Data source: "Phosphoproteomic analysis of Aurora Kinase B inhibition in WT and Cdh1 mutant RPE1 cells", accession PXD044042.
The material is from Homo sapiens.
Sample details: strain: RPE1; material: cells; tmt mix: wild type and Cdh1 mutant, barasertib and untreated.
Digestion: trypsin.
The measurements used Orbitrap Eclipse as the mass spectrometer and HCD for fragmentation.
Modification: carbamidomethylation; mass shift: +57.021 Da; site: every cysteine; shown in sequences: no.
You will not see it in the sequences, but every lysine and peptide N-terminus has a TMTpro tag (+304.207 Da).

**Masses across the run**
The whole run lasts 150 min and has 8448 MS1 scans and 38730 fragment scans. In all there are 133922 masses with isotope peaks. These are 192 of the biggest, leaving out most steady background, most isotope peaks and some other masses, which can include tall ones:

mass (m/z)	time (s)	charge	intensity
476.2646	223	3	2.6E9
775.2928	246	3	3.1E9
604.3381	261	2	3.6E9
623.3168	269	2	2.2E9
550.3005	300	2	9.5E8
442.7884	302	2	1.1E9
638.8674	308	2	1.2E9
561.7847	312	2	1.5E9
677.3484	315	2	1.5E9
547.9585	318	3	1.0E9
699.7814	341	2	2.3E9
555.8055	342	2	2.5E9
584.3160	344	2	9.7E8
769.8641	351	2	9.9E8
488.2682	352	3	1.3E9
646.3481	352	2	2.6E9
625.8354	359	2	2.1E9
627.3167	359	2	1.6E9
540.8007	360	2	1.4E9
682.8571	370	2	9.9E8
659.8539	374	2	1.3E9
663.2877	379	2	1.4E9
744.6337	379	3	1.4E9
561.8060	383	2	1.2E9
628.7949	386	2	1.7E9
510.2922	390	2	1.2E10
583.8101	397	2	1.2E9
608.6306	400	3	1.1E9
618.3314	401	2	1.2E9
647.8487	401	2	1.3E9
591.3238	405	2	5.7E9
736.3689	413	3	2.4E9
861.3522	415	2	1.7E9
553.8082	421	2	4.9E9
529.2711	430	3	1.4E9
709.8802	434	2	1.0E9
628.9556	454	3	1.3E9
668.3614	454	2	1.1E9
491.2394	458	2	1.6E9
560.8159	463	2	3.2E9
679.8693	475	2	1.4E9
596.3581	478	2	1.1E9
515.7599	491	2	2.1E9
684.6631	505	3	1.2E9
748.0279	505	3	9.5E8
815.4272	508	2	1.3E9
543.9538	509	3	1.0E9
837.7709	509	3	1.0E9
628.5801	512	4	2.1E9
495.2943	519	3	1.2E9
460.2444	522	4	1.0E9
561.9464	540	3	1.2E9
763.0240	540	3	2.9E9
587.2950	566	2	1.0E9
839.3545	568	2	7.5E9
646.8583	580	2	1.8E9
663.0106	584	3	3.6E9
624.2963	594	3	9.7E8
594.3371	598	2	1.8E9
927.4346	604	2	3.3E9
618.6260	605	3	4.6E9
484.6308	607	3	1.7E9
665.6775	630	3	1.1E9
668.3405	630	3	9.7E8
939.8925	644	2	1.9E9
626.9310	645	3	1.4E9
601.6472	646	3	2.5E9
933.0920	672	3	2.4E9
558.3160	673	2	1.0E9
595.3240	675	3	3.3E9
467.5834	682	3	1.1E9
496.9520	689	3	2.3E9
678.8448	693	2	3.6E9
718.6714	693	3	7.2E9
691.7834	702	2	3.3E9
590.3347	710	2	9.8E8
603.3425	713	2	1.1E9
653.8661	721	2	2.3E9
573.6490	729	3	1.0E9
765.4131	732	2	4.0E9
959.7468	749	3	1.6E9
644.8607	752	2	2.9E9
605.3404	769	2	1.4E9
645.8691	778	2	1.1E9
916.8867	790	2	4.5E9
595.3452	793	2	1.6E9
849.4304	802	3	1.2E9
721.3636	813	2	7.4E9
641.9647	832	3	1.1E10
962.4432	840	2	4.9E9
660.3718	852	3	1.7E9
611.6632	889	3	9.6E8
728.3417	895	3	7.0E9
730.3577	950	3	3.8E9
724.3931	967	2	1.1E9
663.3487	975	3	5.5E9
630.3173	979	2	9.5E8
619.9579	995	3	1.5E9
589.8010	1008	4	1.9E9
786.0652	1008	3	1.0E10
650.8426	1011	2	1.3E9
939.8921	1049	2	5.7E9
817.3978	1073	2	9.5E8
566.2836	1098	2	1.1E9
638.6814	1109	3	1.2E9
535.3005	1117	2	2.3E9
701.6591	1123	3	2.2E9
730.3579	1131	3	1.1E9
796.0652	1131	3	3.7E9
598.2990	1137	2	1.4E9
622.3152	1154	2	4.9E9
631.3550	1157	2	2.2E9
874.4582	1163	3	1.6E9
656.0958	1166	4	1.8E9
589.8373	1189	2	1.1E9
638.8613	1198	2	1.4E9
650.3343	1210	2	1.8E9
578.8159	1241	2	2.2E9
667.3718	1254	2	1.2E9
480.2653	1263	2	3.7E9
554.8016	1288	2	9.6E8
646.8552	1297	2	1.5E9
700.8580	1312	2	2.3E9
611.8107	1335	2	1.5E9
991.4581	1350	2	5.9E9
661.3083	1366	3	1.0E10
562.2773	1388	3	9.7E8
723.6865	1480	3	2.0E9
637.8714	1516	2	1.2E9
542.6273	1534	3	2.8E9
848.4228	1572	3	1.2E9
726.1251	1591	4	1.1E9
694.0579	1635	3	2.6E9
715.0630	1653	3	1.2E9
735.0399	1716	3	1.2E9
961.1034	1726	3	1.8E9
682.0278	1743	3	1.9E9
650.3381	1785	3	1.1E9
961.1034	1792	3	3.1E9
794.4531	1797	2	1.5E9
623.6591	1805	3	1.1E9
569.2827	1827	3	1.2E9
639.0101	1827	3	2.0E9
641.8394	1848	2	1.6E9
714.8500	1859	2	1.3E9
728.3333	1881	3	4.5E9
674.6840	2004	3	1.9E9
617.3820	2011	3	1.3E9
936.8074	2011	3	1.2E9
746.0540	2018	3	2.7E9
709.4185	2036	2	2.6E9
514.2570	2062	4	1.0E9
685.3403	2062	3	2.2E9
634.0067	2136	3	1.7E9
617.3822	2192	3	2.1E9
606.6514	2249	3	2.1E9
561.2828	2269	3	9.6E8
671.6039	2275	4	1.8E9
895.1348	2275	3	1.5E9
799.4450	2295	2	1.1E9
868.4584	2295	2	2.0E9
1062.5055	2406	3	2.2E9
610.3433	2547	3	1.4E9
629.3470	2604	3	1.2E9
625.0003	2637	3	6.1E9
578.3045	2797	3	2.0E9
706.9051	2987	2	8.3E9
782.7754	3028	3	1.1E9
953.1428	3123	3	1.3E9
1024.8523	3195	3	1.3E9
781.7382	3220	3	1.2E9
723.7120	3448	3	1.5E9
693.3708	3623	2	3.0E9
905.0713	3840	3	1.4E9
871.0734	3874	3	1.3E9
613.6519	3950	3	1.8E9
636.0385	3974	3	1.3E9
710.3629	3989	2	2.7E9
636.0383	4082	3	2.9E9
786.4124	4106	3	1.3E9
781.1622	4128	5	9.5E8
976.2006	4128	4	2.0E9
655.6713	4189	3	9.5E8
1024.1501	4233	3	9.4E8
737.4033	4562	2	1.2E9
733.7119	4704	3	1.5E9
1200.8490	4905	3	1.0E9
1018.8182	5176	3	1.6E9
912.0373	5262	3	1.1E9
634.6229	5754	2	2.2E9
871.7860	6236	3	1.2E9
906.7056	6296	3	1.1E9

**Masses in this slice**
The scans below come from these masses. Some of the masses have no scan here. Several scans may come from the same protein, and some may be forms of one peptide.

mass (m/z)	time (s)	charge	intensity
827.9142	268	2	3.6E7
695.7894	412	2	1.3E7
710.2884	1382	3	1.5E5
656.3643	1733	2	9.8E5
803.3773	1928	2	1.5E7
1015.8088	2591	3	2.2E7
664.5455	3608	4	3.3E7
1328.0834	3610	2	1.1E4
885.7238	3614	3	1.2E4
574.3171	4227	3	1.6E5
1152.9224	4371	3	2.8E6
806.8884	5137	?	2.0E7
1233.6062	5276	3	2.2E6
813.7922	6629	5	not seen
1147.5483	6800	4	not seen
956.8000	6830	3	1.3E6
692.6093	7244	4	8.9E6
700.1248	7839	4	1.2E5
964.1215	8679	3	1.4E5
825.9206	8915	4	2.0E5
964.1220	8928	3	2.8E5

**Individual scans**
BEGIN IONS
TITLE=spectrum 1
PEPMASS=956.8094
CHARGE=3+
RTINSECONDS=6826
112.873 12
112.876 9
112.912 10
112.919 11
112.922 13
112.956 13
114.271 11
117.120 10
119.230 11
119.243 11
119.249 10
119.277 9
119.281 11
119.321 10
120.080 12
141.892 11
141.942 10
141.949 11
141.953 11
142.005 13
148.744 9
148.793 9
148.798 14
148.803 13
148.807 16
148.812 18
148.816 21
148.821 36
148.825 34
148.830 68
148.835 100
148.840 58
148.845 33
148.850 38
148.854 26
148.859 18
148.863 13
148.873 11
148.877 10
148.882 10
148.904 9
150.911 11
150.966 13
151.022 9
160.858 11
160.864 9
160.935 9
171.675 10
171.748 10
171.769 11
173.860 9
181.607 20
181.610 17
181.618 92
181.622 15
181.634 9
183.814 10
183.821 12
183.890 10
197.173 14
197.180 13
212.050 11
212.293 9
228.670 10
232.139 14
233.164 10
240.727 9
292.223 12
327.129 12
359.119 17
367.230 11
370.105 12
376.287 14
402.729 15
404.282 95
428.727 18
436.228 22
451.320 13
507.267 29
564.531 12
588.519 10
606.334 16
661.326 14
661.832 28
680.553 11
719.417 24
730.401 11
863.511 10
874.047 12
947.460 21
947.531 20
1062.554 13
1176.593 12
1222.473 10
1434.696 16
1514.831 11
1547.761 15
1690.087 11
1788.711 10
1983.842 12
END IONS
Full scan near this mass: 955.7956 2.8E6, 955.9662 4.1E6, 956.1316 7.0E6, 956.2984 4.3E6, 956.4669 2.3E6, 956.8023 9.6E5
Call: VPNDGCLNFIEENDEVLVAGFGR
Estimated probability: 0.99
Other contenders: none in contention
Protein: Small ribosomal subunit protein uS12 (RPS23, P62266)
Ion assignments: 120.080 -> immonium F, 232.139 -> y2, 376.287 -> a1, 404.282 -> b1, 436.228 -> y4, 507.267 -> y5, 606.334 -> y6, 719.417 -> y7, 730.401 -> b4, 947.460 -> b6, 947.531 -> y9, 1062.554 -> y10, 1176.593 -> y11, 1434.696 -> y13, 1547.761 -> y14

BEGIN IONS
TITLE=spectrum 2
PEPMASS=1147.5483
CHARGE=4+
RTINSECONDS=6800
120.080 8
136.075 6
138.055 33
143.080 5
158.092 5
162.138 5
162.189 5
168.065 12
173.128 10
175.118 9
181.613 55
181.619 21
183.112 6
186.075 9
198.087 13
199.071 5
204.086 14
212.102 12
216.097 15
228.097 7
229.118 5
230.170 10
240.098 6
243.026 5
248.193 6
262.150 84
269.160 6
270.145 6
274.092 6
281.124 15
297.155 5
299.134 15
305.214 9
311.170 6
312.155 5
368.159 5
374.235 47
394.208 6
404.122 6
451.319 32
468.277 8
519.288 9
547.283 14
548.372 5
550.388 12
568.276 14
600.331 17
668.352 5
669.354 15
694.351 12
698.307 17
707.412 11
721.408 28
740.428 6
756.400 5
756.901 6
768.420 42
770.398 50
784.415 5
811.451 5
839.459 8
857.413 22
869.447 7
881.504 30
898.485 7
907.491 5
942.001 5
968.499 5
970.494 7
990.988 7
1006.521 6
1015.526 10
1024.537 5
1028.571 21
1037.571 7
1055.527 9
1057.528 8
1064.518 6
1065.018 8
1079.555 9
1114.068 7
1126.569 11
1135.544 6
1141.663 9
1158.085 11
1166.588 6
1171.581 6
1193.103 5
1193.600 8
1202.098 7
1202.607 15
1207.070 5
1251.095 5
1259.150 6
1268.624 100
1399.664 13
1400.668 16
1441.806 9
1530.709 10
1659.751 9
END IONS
Call: S(+79.97)PEPSPRPPPLPTSSSEQSSALNTVEMMPNSIYFGLDSR
Estimated probability: 0.99
Other contenders: none in contention
Protein: Arf-GAP with Rho-GAP domain, ANK repeat and PH domain-containing protein 3 (ARAP3, Q8WWN8)
Ion assignments: 120.080 -> immonium F, 136.075 -> immonium Y, 158.092 -> y1-NH3, 175.118 -> y1, 198.087 -> int. QS-H2O, 212.102 -> int. PN, 216.097 -> int. QS, 229.118 -> int. VE, 262.150 -> y2, 281.124 -> int. PNS-H2O, 299.134 -> int. PNS, 305.214 -> whole tag, 368.159 -> int. YFG, 519.288 -> b7-H3PO4++, 547.283 -> y5, 568.276 -> b7++, 600.331 -> b3-H3PO4, 694.351 -> y6, 698.307 -> b3, 721.408 -> b11-H3PO4++, 770.398 -> b11++, 784.415 -> b5-H3PO4, 857.413 -> y7, 869.447 -> b13++, 907.491 -> b15-H3PO4++, 970.494 -> y8, 990.988 -> b16-H2O++, 1015.526 -> b17-H3PO4++, 1037.571 -> b7-H3PO4, 1057.528 -> y9, 1064.518 -> b17++, 1065.018 -> b17++ M+1, 1079.555 -> b18-H3PO4++, 1135.544 -> b7, 1166.588 -> b20-H3PO4++, 1171.581 -> y10, 1202.098 -> b21-H3PO4++, 1202.607 -> b21-H3PO4++ M+1, 1207.070 -> b20-NH3++, 1251.095 -> b21++, 1268.624 -> y11, 1399.664 -> y12, 1400.668 -> y12 M+1, 1441.806 -> b11-H3PO4, 1530.709 -> y13, 1659.751 -> y14

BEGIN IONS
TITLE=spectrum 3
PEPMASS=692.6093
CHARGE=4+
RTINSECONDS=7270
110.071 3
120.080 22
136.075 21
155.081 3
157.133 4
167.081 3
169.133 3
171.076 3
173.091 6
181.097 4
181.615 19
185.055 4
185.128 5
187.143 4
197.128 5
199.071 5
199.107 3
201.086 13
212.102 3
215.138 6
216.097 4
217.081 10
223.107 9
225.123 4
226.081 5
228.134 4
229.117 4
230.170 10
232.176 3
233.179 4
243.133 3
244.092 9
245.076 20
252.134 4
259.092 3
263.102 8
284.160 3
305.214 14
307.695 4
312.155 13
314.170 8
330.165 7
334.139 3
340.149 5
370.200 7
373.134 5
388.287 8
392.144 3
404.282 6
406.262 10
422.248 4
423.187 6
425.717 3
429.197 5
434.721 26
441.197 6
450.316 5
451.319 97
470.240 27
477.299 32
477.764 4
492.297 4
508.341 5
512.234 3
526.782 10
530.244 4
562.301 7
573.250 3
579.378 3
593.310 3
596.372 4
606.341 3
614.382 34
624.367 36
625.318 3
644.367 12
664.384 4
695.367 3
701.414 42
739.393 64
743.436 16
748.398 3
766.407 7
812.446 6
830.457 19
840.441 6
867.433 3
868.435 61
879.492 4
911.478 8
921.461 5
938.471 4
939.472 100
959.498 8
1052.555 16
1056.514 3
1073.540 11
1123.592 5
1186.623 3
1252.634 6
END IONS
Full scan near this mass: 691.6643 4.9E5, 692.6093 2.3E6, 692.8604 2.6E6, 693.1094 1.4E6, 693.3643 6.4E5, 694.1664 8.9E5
Call: TAFDEAIAELDTLNEESYK
Estimated probability: 0.99
Other contenders: none in contention
Protein: 14-3-3 protein beta/alpha (YWHAB, P31946)
Ion assignments: 120.080 -> immonium F, 136.075 -> immonium Y, 157.133 -> int. AI-CO, 173.091 -> int. EA-CO, 185.128 -> int. AI, 187.143 -> int. TL-CO, 197.128 -> int. TL-H2O, 199.071 -> int. DT-H2O, 201.086 -> int. EA, 215.138 -> int. TL, 216.097 -> int. NE-CO, 217.081 -> int. DT, 225.123 -> int. EL-H2O, 226.081 -> int. NE-H2O, 228.134 -> int. LN, 229.117 -> int. LD, 243.133 -> int. EL, 244.092 -> int. NE, 245.076 -> int. DE, 259.092 -> int. EE, 263.102 -> int. FD, 305.214 -> whole tag, 307.695 -> y2++, 312.155 -> int. LDT-H2O, 314.170 -> int. EAI, 330.165 -> int. LDT, 334.139 -> int. AFD, 373.134 -> int. NEE, 392.144 -> int. FDE, 406.262 -> b1, 429.197 -> int. DEAI, 451.319 -> y1, 477.299 -> b2, 596.372 -> a3, 614.382 -> y2, 624.367 -> b3, 701.414 -> y3, 739.393 -> b4, 812.446 -> y4-H2O, 830.457 -> y4, 840.441 -> a5, 868.435 -> b5, 911.478 -> a6, 921.461 -> b6-H2O, 939.472 -> b6, 959.498 -> y5, 1052.555 -> b7, 1056.514 -> y6-NH3, 1073.540 -> y6, 1123.592 -> b8, 1186.623 -> y7, 1252.634 -> b9

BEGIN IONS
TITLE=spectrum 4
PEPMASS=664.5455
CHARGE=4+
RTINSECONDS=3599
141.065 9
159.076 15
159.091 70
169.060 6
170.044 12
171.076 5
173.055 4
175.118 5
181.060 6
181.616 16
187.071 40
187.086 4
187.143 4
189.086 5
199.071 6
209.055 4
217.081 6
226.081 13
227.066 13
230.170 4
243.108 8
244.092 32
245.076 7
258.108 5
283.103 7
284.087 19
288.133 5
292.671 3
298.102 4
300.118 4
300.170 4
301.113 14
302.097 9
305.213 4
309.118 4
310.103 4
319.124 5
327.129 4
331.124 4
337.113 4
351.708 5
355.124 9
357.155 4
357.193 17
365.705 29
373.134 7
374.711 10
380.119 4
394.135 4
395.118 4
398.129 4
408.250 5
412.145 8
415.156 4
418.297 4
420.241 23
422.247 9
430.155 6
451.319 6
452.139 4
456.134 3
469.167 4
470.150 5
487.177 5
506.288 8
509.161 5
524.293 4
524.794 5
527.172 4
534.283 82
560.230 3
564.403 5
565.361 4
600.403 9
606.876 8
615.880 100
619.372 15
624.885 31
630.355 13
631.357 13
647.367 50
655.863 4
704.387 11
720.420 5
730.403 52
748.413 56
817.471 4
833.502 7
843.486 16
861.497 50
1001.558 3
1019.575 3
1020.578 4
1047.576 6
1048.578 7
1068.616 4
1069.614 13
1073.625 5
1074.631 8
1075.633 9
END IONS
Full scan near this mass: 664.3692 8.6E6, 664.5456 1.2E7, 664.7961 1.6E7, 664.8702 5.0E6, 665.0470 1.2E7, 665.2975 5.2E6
Call: DNLTLWTSENQGDEGDAGEGEN
Estimated probability: 0.90
Other contenders: none in contention
Protein: 14-3-3 protein beta/alpha (YWHAB, P31946)
Ion assignments: 159.076 -> int. EG-CO, 159.091 -> immonium W, 169.060 -> int. EG-H2O, 171.076 -> int. TS-H2O, 173.055 -> int. GD, 187.071 -> int. EG, 189.086 -> int. TS, 199.071 -> int. SE-H2O, 217.081 -> int. SE, 243.108 -> int. NQ, 244.092 -> y2-H2O, 245.076 -> y2-NH3, 258.108 -> int. AGE, 288.133 -> int. WT, 300.170 -> int. LW, 301.113 -> y3-H2O, 302.097 -> y3-NH3, 305.213 -> whole tag, 319.124 -> y3, 331.124 -> int. SEN, 373.134 -> int. EGDA, 415.156 -> int. NQGD, 420.241 -> b1, 430.155 -> y4-H2O, 487.177 -> y5-H2O, 506.288 -> a2, 534.283 -> b2, 619.372 -> a3, 647.367 -> b3, 720.420 -> a4, 730.403 -> b4-H2O, 748.413 -> b4, 833.502 -> a5, 843.486 -> b5-H2O, 861.497 -> b5, 1019.575 -> a6, 1020.578 -> a6 M+1, 1047.576 -> b6, 1048.578 -> b6 M+1

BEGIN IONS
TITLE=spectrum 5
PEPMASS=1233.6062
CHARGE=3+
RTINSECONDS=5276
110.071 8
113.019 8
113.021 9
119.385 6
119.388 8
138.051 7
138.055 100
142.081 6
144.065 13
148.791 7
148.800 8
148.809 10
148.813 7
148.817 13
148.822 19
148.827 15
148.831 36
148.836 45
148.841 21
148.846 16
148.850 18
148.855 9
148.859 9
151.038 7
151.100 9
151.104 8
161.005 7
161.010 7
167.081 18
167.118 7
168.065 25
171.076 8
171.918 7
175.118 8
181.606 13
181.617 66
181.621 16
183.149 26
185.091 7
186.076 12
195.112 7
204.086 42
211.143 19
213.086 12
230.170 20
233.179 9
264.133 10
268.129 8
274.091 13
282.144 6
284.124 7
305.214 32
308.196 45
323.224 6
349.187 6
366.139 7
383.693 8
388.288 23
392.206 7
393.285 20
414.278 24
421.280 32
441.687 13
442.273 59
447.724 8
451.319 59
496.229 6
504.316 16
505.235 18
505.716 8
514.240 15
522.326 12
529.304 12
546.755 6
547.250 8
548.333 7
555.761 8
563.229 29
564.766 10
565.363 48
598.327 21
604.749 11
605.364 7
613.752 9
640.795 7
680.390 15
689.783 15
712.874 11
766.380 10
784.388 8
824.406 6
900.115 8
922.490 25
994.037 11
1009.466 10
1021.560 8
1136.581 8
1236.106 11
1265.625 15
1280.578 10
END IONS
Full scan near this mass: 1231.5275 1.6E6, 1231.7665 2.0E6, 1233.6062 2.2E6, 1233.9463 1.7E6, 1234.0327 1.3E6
Call: HSS(+79.97)GEQDTSTLPSPPLLTTVEDVNQDNK at M+1
Estimated probability: 0.90
Other contenders: HS(+79.97)SGEQDTSTLPSPPLLTTVEDVNQDNK at M+1, 0.05
These differ only in where the modification sits.
Protein: Granule associated Rac and RHOG effector protein 1 (GARRE1, O15063)
Ion assignments (best match): 110.071 -> immonium H, 264.133 -> int. PSP-H2O, 282.144 -> int. PSP, 305.214 -> whole tag, 308.196 -> int. PPL, 414.278 -> a1, 421.280 -> int. PPLL, 441.687 -> b5++, 442.273 -> b1, 451.319 -> y1, 505.716 -> b6++, 514.240 -> b7-H3PO4++, 522.326 -> int. PPLLT, 529.304 -> b2, 548.333 -> y2-NH3, 563.229 -> b7++, 564.766 -> b8-H3PO4++, 565.363 -> y2, 598.327 -> b3-H3PO4, 604.749 -> b8-H2O++, 605.364 -> int. PSPPLL, 613.752 -> b8++, 680.390 -> y3, 784.388 -> b5-H3PO4, 922.490 -> y5, 994.037 -> y15++, 1021.560 -> y6, 1136.581 -> y7, 1265.625 -> y8

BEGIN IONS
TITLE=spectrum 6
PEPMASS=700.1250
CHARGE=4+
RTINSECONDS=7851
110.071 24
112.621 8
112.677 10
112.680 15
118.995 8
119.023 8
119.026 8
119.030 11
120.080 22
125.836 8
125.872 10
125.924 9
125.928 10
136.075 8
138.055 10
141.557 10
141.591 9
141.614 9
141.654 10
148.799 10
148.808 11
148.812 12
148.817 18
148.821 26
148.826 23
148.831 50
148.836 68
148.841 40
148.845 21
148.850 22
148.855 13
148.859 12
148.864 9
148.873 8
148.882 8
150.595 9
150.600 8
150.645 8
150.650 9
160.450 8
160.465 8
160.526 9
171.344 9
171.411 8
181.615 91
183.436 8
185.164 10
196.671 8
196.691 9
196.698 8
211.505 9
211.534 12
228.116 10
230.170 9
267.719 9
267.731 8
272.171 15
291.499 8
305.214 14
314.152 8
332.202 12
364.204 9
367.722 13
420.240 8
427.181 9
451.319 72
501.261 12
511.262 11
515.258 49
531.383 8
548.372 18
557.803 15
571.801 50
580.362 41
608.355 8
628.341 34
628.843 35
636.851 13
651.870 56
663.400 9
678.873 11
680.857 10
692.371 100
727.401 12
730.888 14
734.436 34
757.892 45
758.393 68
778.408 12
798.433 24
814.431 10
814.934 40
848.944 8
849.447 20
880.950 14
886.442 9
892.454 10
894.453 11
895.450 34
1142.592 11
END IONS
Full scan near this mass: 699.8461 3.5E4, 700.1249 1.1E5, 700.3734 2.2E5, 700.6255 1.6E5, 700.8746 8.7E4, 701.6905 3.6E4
Call: DVMQNHLLQMLCLVAM(+15.99)EK
Estimated probability: 0.99
Other contenders: none in contention
Protein: Glucose-6-phosphate 1-dehydrogenase (G6PD, P11413)
Ion assignments: 110.071 -> immonium H, 305.214 -> whole tag, 332.202 -> y3-CH4SO++, 364.204 -> y3++, 420.240 -> b1, 451.319 -> y1, 515.258 -> b6++, 571.801 -> b7++, 580.362 -> y2, 628.341 -> b8++, 628.843 -> b8++ M+1, 663.400 -> y3-CH4SO, 692.371 -> b9++, 727.401 -> y3, 734.436 -> y4-CH4SO, 757.892 -> b10++, 758.393 -> b10++ M+1, 778.408 -> b4, 798.433 -> y4, 814.431 -> b11++, 892.454 -> b5, 894.453 -> b12++, 1142.592 -> b7

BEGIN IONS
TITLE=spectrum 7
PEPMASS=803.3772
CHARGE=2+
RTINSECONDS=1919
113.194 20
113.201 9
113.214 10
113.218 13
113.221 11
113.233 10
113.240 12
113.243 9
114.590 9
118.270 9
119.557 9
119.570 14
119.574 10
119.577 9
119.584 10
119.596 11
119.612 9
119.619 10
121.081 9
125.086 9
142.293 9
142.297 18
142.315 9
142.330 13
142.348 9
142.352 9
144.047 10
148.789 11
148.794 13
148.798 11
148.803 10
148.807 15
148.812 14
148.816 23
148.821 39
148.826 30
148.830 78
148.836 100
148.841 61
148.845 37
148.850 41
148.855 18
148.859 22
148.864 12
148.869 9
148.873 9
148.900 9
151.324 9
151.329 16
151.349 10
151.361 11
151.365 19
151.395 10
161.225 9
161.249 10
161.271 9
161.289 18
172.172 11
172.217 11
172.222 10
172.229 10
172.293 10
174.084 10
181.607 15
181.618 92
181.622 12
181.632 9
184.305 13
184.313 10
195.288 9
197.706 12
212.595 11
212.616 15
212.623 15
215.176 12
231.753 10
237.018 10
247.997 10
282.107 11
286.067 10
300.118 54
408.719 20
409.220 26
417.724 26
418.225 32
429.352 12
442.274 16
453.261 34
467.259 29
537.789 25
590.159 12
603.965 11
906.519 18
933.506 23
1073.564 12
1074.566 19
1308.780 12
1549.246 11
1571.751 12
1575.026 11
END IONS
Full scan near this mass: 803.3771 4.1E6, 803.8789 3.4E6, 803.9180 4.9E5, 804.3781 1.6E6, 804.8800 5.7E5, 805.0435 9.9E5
Call: unidentified

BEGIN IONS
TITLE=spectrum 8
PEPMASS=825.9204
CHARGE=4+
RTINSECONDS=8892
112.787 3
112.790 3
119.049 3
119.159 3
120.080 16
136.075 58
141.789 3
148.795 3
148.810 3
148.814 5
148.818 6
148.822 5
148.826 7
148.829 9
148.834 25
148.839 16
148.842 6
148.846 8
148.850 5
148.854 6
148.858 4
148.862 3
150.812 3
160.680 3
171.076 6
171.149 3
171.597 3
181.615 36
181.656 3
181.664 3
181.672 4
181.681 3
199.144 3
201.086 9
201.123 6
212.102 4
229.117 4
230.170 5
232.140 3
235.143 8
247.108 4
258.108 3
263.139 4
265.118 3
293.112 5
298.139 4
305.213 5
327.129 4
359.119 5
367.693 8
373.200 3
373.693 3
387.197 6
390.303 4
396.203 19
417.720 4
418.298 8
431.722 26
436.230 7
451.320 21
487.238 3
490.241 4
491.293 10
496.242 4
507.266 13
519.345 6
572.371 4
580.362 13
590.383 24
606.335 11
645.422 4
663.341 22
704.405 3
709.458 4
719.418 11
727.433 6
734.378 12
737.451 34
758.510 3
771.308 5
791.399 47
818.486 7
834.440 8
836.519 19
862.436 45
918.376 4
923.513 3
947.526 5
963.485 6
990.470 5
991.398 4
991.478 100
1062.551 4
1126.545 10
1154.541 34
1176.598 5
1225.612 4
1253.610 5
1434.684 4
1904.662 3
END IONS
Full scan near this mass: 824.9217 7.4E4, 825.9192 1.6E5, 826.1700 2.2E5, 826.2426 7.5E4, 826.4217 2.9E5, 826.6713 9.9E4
Compared with scan 1, this peptide measures about 432.25 Da heavier. Shared peaks include scan 1's y4, y5, y6, y7, y9, y10, y11 and y13. Shifted by that mass: that scan's b1 to 836.519 (b5 here).
Call: ITAFVPNDGCLNFIEENDEVLVAGFGR
Estimated probability: 0.99
Other contenders: none in contention
Protein: Small ribosomal subunit protein uS12 (RPS23, P62266)
Ion assignments: 120.080 -> immonium F, 232.140 -> y2, 305.213 -> whole tag, 390.303 -> a1, 418.298 -> b1, 436.230 -> y4, 490.241 -> y5-NH3, 507.266 -> y5, 519.345 -> b2, 572.371 -> b3-H2O, 590.383 -> b3, 606.335 -> y6, 709.458 -> a4, 719.418 -> y7, 737.451 -> b4, 818.486 -> y8, 836.519 -> b5, 947.526 -> y9, 1062.551 -> y10, 1176.598 -> y11, 1434.684 -> y13

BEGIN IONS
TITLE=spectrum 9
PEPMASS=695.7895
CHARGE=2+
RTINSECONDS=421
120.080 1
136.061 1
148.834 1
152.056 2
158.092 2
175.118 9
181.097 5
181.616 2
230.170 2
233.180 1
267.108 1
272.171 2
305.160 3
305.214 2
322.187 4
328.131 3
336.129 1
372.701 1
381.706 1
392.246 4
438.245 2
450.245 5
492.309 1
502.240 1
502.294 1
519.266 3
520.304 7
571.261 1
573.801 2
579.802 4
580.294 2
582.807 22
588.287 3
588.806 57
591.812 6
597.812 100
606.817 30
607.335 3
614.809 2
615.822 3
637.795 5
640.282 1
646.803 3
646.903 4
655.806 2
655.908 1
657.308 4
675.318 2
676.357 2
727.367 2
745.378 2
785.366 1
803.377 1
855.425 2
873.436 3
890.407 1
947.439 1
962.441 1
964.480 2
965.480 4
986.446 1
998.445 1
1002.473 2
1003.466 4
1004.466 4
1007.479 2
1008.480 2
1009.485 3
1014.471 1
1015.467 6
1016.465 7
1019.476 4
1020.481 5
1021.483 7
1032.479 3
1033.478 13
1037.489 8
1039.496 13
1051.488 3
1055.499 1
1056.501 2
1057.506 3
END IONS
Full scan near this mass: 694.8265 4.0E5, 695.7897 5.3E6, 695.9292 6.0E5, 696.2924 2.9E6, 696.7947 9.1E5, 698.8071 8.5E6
Call: SQSS(+79.97)S(+79.97)QFR
Estimated probability: 0.85
Other contenders: none of these, 0.15
Protein: Serine/threonine-protein phosphatase 2A 56 kDa regulatory subunit epsilon isoform (PPP2R5E, Q16537)
Ion assignments: 120.080 -> immonium F, 158.092 -> y1-NH3, 175.118 -> y1, 305.160 -> y2-NH3, 305.214 -> whole tag, 322.187 -> y2, 392.246 -> b1, 450.245 -> y3, 492.309 -> a2, 502.294 -> b2-H2O, 519.266 -> y4-H3PO4, 520.304 -> b2, 607.335 -> b3, 646.803 -> precursor-H3PO4++, 676.357 -> b4-H3PO4

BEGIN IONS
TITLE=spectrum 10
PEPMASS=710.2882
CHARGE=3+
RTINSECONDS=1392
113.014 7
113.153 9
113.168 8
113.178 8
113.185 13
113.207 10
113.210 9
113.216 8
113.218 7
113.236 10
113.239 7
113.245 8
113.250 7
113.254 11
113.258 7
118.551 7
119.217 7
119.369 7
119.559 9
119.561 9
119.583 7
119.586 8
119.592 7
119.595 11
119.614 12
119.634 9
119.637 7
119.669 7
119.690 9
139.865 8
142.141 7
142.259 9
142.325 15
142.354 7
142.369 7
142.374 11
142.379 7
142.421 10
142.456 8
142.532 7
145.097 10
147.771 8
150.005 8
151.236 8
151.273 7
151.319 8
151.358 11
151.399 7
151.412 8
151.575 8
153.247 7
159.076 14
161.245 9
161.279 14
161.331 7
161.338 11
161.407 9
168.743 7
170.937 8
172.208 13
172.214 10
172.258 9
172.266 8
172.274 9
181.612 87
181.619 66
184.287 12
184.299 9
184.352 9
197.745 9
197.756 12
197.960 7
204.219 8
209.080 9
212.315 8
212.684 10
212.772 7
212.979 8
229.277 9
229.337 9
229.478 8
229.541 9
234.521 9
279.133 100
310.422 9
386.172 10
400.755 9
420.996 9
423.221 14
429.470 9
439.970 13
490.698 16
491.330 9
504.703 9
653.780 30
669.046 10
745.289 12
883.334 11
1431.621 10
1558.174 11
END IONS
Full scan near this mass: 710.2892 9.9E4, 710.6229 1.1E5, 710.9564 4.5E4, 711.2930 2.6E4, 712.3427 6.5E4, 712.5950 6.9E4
Call: S(+79.97)PSS(+79.97)EDDRDERESR
Estimated probability: 0.20
Other contenders: S(+79.97)PS(+79.97)SEDDRDERESR, 0.05; SPS(+79.97)S(+79.97)EDDRDERESR, 0.05; none of these, 0.70
These differ only in where the modification sits.
Protein: Katanin p80 WD40 repeat-containing subunit B1 (KATNB1, Q9BVA0), if the peptide is right
Ion assignments (best match): 653.780 -> y10++

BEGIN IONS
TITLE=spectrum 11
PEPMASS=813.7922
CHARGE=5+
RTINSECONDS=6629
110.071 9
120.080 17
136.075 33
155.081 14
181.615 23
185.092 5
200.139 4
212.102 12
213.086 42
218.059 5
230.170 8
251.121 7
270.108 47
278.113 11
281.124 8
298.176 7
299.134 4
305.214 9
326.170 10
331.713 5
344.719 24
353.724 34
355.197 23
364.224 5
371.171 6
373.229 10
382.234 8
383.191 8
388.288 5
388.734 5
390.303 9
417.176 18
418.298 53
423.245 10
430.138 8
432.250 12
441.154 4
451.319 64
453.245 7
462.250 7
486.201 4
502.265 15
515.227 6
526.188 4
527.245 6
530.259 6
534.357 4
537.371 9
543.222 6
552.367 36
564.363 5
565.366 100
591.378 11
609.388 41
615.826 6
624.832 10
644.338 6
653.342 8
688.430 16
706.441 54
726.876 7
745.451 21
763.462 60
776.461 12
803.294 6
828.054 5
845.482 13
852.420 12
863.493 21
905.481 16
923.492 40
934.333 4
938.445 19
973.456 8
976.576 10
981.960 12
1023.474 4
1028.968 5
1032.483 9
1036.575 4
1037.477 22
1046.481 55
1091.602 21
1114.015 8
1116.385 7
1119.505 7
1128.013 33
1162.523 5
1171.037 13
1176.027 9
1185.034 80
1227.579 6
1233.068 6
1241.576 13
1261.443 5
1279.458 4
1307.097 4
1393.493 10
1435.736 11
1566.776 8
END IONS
Call: LFPNSLDQTDMHGDSEYNIMFGPDICGPGTK
Estimated probability: 0.99
Other contenders: none in contention
Protein: Calreticulin (CALR, P27797)
Ion assignments: 110.071 -> immonium H, 120.080 -> immonium F, 136.075 -> immonium Y, 155.081 -> int. GP, 185.092 -> int. PD-CO, 212.102 -> int. PN, 213.086 -> int. PD, 218.059 -> int. CG, 270.108 -> int. GPD, 278.113 -> int. YN, 281.124 -> int. PNS-H2O, 299.134 -> int. PNS, 305.214 -> whole tag, 326.170 -> int. PDI, 344.719 -> y4-H2O++, 353.724 -> y4++, 373.229 -> y5-H2O++, 382.234 -> y5++, 383.191 -> int. GPDI, 390.303 -> a1, 417.176 -> int. FGPD, 418.298 -> b1, 441.154 -> int. DMHG, 451.319 -> y1, 453.245 -> y6-H2O++, 462.250 -> y6++, 486.201 -> int. PDIC, 527.245 -> int. PNSLD, 534.357 -> y2-H2O, 537.371 -> a2, 543.222 -> int. PDICG, 552.367 -> y2, 565.366 -> b2, 591.378 -> y3-H2O, 609.388 -> y3, 615.826 -> y9-H2O++, 624.832 -> y9++, 644.338 -> y10-H2O++, 653.342 -> y10++, 688.430 -> y4-H2O, 706.441 -> y4, 726.876 -> y11++, 745.451 -> y5-H2O, 763.462 -> y5, 776.461 -> b4, 845.482 -> b5-H2O, 852.420 -> b12++, 863.493 -> b5, 905.481 -> y6-H2O, 923.492 -> y6, 938.445 -> b14++, 973.456 -> b15-NH3++, 976.576 -> b6, 981.960 -> b15++, 1036.575 -> y7, 1037.477 -> b16-H2O++, 1046.481 -> b16++, 1091.602 -> b7, 1119.505 -> b17-NH3++, 1128.013 -> b17++, 1176.027 -> b18-H2O++, 1185.034 -> b18++, 1233.068 -> b19-NH3++, 1241.576 -> b19++, 1307.097 -> b20++, 1435.736 -> b10, 1566.776 -> b11

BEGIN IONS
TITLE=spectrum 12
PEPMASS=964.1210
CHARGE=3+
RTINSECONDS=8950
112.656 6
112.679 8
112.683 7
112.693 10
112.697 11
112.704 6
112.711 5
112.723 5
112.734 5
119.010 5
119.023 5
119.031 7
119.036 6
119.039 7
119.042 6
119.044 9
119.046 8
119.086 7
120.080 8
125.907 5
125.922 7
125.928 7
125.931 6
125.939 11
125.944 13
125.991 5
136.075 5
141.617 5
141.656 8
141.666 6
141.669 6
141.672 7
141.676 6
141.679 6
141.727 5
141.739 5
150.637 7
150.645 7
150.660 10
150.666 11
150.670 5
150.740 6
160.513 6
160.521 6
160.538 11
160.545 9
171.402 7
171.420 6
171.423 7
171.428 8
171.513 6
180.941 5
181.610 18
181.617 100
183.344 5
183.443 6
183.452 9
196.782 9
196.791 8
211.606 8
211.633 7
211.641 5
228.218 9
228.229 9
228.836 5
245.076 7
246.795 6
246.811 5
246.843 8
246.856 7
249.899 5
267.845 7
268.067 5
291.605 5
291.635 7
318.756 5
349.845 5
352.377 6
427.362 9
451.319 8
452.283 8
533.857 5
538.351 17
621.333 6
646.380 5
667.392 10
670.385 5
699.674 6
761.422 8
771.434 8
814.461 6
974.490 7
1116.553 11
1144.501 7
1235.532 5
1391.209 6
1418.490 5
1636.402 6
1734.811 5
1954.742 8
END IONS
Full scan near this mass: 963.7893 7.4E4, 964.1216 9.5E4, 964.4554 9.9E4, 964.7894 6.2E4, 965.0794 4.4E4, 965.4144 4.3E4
Call: FAFTTEDYDM(+15.99)FEVCFESK
Estimated probability: 0.90
Other contenders: none in contention
Protein: Transmembrane emp24 domain-containing protein 10 (TMED10, P49755)
Ion assignments: 120.080 -> immonium F, 136.075 -> immonium Y, 451.319 -> y1, 452.283 -> b1, 538.351 -> y2, 667.392 -> y3, 670.385 -> b3, 771.434 -> b4, 814.461 -> y4, 974.490 -> y5, 1116.553 -> b7

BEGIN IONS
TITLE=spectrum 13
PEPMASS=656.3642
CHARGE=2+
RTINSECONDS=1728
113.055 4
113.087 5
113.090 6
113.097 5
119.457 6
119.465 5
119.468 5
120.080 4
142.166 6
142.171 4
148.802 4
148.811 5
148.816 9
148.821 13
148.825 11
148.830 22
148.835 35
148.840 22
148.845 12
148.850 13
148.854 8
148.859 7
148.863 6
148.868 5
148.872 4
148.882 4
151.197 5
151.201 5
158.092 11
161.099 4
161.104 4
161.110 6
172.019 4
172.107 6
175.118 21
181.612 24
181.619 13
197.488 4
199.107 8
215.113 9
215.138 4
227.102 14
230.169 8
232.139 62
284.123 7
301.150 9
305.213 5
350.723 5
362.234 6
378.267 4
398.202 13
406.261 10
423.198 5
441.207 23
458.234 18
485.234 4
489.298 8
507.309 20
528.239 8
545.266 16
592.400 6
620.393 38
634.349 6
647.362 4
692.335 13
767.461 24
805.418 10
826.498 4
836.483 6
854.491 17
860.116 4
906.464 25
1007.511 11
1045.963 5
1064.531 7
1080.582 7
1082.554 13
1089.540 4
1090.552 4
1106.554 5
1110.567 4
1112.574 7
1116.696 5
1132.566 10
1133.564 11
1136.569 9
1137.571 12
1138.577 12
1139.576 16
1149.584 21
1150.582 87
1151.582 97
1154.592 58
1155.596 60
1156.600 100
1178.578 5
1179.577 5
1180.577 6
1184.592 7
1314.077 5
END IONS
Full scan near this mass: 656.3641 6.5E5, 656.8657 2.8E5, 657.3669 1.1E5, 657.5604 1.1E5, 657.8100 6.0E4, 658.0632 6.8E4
Call: TTIFSPEGR
Estimated probability: 0.99
Other contenders: none in contention
Protein: Proteasome subunit alpha type-4 (PSMA4, P25789)
Ion assignments: 120.080 -> immonium F, 158.092 -> y1-NH3, 175.118 -> y1, 215.113 -> y2-NH3, 232.139 -> y2, 284.123 -> int. PEG, 305.213 -> whole tag, 378.267 -> a1, 406.261 -> b1, 441.207 -> y4-NH3, 458.234 -> y4, 489.298 -> b2-H2O, 507.309 -> b2, 528.239 -> y5-NH3, 545.266 -> y5, 592.400 -> a3, 620.393 -> b3, 647.362 -> precursor-H2O++, 692.335 -> y6, 767.461 -> b4, 805.418 -> y7, 826.498 -> a5, 836.483 -> b5-H2O, 854.491 -> b5, 906.464 -> y8, 1080.582 -> b7

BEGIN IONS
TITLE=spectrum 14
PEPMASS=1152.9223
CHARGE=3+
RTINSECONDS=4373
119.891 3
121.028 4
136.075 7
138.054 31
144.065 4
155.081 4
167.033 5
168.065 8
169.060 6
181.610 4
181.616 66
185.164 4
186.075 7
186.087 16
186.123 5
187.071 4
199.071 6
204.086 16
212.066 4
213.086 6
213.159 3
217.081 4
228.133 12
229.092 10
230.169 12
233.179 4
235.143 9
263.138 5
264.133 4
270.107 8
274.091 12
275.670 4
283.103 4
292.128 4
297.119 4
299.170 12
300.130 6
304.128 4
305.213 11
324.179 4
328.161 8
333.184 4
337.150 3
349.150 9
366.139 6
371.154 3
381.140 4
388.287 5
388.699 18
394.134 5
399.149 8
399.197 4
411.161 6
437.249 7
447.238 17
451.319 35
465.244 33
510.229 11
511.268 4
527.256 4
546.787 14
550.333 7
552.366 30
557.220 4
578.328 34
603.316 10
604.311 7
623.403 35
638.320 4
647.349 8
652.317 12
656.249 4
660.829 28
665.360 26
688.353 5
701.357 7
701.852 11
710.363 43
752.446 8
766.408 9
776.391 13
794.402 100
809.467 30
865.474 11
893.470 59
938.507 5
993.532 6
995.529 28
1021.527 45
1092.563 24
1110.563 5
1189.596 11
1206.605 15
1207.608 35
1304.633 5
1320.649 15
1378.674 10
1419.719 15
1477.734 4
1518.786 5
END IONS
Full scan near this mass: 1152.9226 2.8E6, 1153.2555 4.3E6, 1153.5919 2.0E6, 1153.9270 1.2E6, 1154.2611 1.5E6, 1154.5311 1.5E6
Call: CISEVQANNVVLGQYVGNPDGEGEATK
Estimated probability: 0.99
Other contenders: none in contention
Protein: Glucose-6-phosphate 1-dehydrogenase (G6PD, P11413)
Ion assignments: 136.075 -> immonium Y, 169.060 -> int. GE-H2O, 185.164 -> int. VL-CO, 186.087 -> int. AN, 187.071 -> int. GE, 199.071 -> int. SE-H2O, 213.086 -> int. PD, 213.159 -> int. VL, 217.081 -> int. SE, 228.133 -> int. VQ, 229.092 -> int. NN, 235.143 -> int. YV-CO, 263.138 -> int. YV, 264.133 -> int. QY-CO, 270.107 -> int. PDG, 292.128 -> int. QY, 299.170 -> int. VQA, 300.130 -> int. ANN, 305.213 -> whole tag, 328.161 -> int. NNV, 349.150 -> int. GQY, 399.149 -> int. PDGE, 399.197 -> int. ANNV, 437.249 -> a1, 451.319 -> y1, 465.244 -> b1, 550.333 -> a2, 552.366 -> y2, 578.328 -> b2, 604.311 -> y9++, 623.403 -> y3, 647.349 -> b3-H2O, 665.360 -> b3, 752.446 -> y4, 766.408 -> a4, 776.391 -> b4-H2O, 794.402 -> b4, 809.467 -> y5, 865.474 -> a5, 893.470 -> b5, 938.507 -> y6, 993.532 -> a6, 995.529 -> y7, 1021.527 -> b6, 1092.563 -> b7, 1110.563 -> y8, 1206.605 -> b8, 1207.608 -> y9, 1304.633 -> y10-NH3, 1320.649 -> b9, 1378.674 -> y11, 1419.719 -> b10, 1477.734 -> y12, 1518.786 -> b11

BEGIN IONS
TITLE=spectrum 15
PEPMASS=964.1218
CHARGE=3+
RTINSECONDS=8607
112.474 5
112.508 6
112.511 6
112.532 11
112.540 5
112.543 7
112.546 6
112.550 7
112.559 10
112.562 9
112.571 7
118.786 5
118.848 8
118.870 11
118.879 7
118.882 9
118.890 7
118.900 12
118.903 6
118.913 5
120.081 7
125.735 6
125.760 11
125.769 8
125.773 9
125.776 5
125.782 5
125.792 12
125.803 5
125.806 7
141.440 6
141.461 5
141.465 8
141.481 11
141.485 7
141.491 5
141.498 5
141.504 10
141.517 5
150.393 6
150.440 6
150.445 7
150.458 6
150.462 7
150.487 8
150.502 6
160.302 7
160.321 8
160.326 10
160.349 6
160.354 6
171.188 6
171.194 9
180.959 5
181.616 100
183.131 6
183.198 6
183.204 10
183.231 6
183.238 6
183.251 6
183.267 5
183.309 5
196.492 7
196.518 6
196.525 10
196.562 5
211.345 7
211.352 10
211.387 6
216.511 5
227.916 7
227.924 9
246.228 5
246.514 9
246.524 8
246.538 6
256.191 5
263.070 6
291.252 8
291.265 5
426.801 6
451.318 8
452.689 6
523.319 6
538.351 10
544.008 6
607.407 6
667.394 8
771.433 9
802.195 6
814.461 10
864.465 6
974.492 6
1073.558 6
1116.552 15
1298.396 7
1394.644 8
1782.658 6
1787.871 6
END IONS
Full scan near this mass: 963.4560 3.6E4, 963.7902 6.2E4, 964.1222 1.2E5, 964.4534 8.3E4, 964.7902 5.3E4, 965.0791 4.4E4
The same precursor as scan 12, but 6 min earlier. The peaks in common include scan 12's b4, b7, y1, y2, y3, y4 and y5.
Call: FAFTTEDYDM(+15.99)FEVCFESK
Estimated probability: 0.90
Other contenders: none in contention
Protein: Transmembrane emp24 domain-containing protein 10 (TMED10, P49755)
Ion assignments: 120.081 -> immonium F, 451.318 -> y1, 523.319 -> b2, 538.351 -> y2, 667.394 -> y3, 771.433 -> b4, 814.461 -> y4, 974.492 -> y5, 1073.558 -> y6, 1116.552 -> b7, 1394.644 -> b9

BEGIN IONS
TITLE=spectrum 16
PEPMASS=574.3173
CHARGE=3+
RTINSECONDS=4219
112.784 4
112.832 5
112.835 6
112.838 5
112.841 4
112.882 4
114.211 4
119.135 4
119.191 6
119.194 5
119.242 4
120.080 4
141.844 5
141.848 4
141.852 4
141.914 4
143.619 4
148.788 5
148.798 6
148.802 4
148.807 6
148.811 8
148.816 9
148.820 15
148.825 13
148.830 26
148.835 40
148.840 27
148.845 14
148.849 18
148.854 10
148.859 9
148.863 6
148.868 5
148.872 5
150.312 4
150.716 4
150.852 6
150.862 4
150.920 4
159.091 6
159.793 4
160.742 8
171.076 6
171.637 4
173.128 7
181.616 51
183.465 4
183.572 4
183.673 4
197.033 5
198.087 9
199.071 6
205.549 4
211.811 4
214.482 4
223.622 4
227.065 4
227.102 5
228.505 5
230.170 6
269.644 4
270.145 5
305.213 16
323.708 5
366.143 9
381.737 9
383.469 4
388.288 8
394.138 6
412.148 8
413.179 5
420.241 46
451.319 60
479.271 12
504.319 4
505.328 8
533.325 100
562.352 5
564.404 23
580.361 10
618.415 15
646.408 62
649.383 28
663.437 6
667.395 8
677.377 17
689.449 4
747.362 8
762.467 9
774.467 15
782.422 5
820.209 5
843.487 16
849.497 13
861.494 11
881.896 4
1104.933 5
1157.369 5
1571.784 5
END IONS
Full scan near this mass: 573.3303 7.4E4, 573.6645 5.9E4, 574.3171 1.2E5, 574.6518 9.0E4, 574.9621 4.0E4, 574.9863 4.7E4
Call: DLLQSLS(+79.97)EK
Estimated probability: 0.99
Other contenders: none in contention
Protein: Regulator of G-protein signaling 20 (RGS20, O76081)
Ion assignments: 305.213 -> whole tag, 381.737 -> y4-H3PO4++, 420.241 -> b1, 451.319 -> y1, 505.328 -> a2, 533.325 -> b2, 562.352 -> y2-H2O, 580.361 -> y2, 618.415 -> a3, 646.408 -> b3, 649.383 -> y3-H3PO4, 747.362 -> y3, 762.467 -> y4-H3PO4, 774.467 -> b4, 843.487 -> b5-H2O, 849.497 -> y5-H3PO4, 861.494 -> b5

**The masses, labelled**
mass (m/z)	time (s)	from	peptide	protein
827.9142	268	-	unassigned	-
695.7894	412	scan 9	SQSS(+79.97)S(+79.97)QFR	PPP2R5E
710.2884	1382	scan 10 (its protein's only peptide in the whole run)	S(+79.97)PSS(+79.97)EDDRDERESR (only a guess)	KATNB1, if the peptide is right (rests on one peptide)
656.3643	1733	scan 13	TTIFSPEGR	PSMA4
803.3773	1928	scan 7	unassigned	-
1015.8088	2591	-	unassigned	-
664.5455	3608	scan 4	DNLTLWTSENQGDEGDAGEGEN	YWHAB
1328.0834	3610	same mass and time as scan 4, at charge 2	DNLTLWTSENQGDEGDAGEGEN	YWHAB
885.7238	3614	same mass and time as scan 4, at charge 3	DNLTLWTSENQGDEGDAGEGEN	YWHAB
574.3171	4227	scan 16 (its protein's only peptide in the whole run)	DLLQSLS(+79.97)EK	RGS20 (rests on one peptide)
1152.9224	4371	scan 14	CISEVQANNVVLGQYVGNPDGEGEATK	G6PD
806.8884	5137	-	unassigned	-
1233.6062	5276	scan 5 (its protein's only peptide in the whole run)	HSS(+79.97)GEQDTSTLPSPPLLTTVEDVNQDNK at M+1 (site uncertain)	GARRE1 (rests on one peptide)
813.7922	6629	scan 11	LFPNSLDQTDMHGDSEYNIMFGPDICGPGTK	CALR
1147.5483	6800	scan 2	S(+79.97)PEPSPRPPPLPTSSSEQSSALNTVEMMPNSIYFGLDSR	ARAP3
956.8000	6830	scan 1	VPNDGCLNFIEENDEVLVAGFGR	RPS23
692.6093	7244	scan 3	TAFDEAIAELDTLNEESYK	YWHAB
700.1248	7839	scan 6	DVMQNHLLQMLCLVAM(+15.99)EK	G6PD
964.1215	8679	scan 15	FAFTTEDYDM(+15.99)FEVCFESK	TMED10
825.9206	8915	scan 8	ITAFVPNDGCLNFIEENDEVLVAGFGR	RPS23
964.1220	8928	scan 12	FAFTTEDYDM(+15.99)FEVCFESK	TMED10

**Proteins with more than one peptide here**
- Scans 1 and 8: 2 peptides of Small ribosomal subunit protein uS12 (RPS23, P62266). These scans cover residues 81-107 of its 143 residues.
- Scans 3 and 4: 2 peptides of 14-3-3 protein beta/alpha (YWHAB, P31946). These scans cover residues 196-214 and 225-246 of its 246 residues.
- Scans 6 and 14: 2 peptides of Glucose-6-phosphate 1-dehydrogenase (G6PD, P11413). These scans cover residues 258-275 and 294-320 of its 515 residues.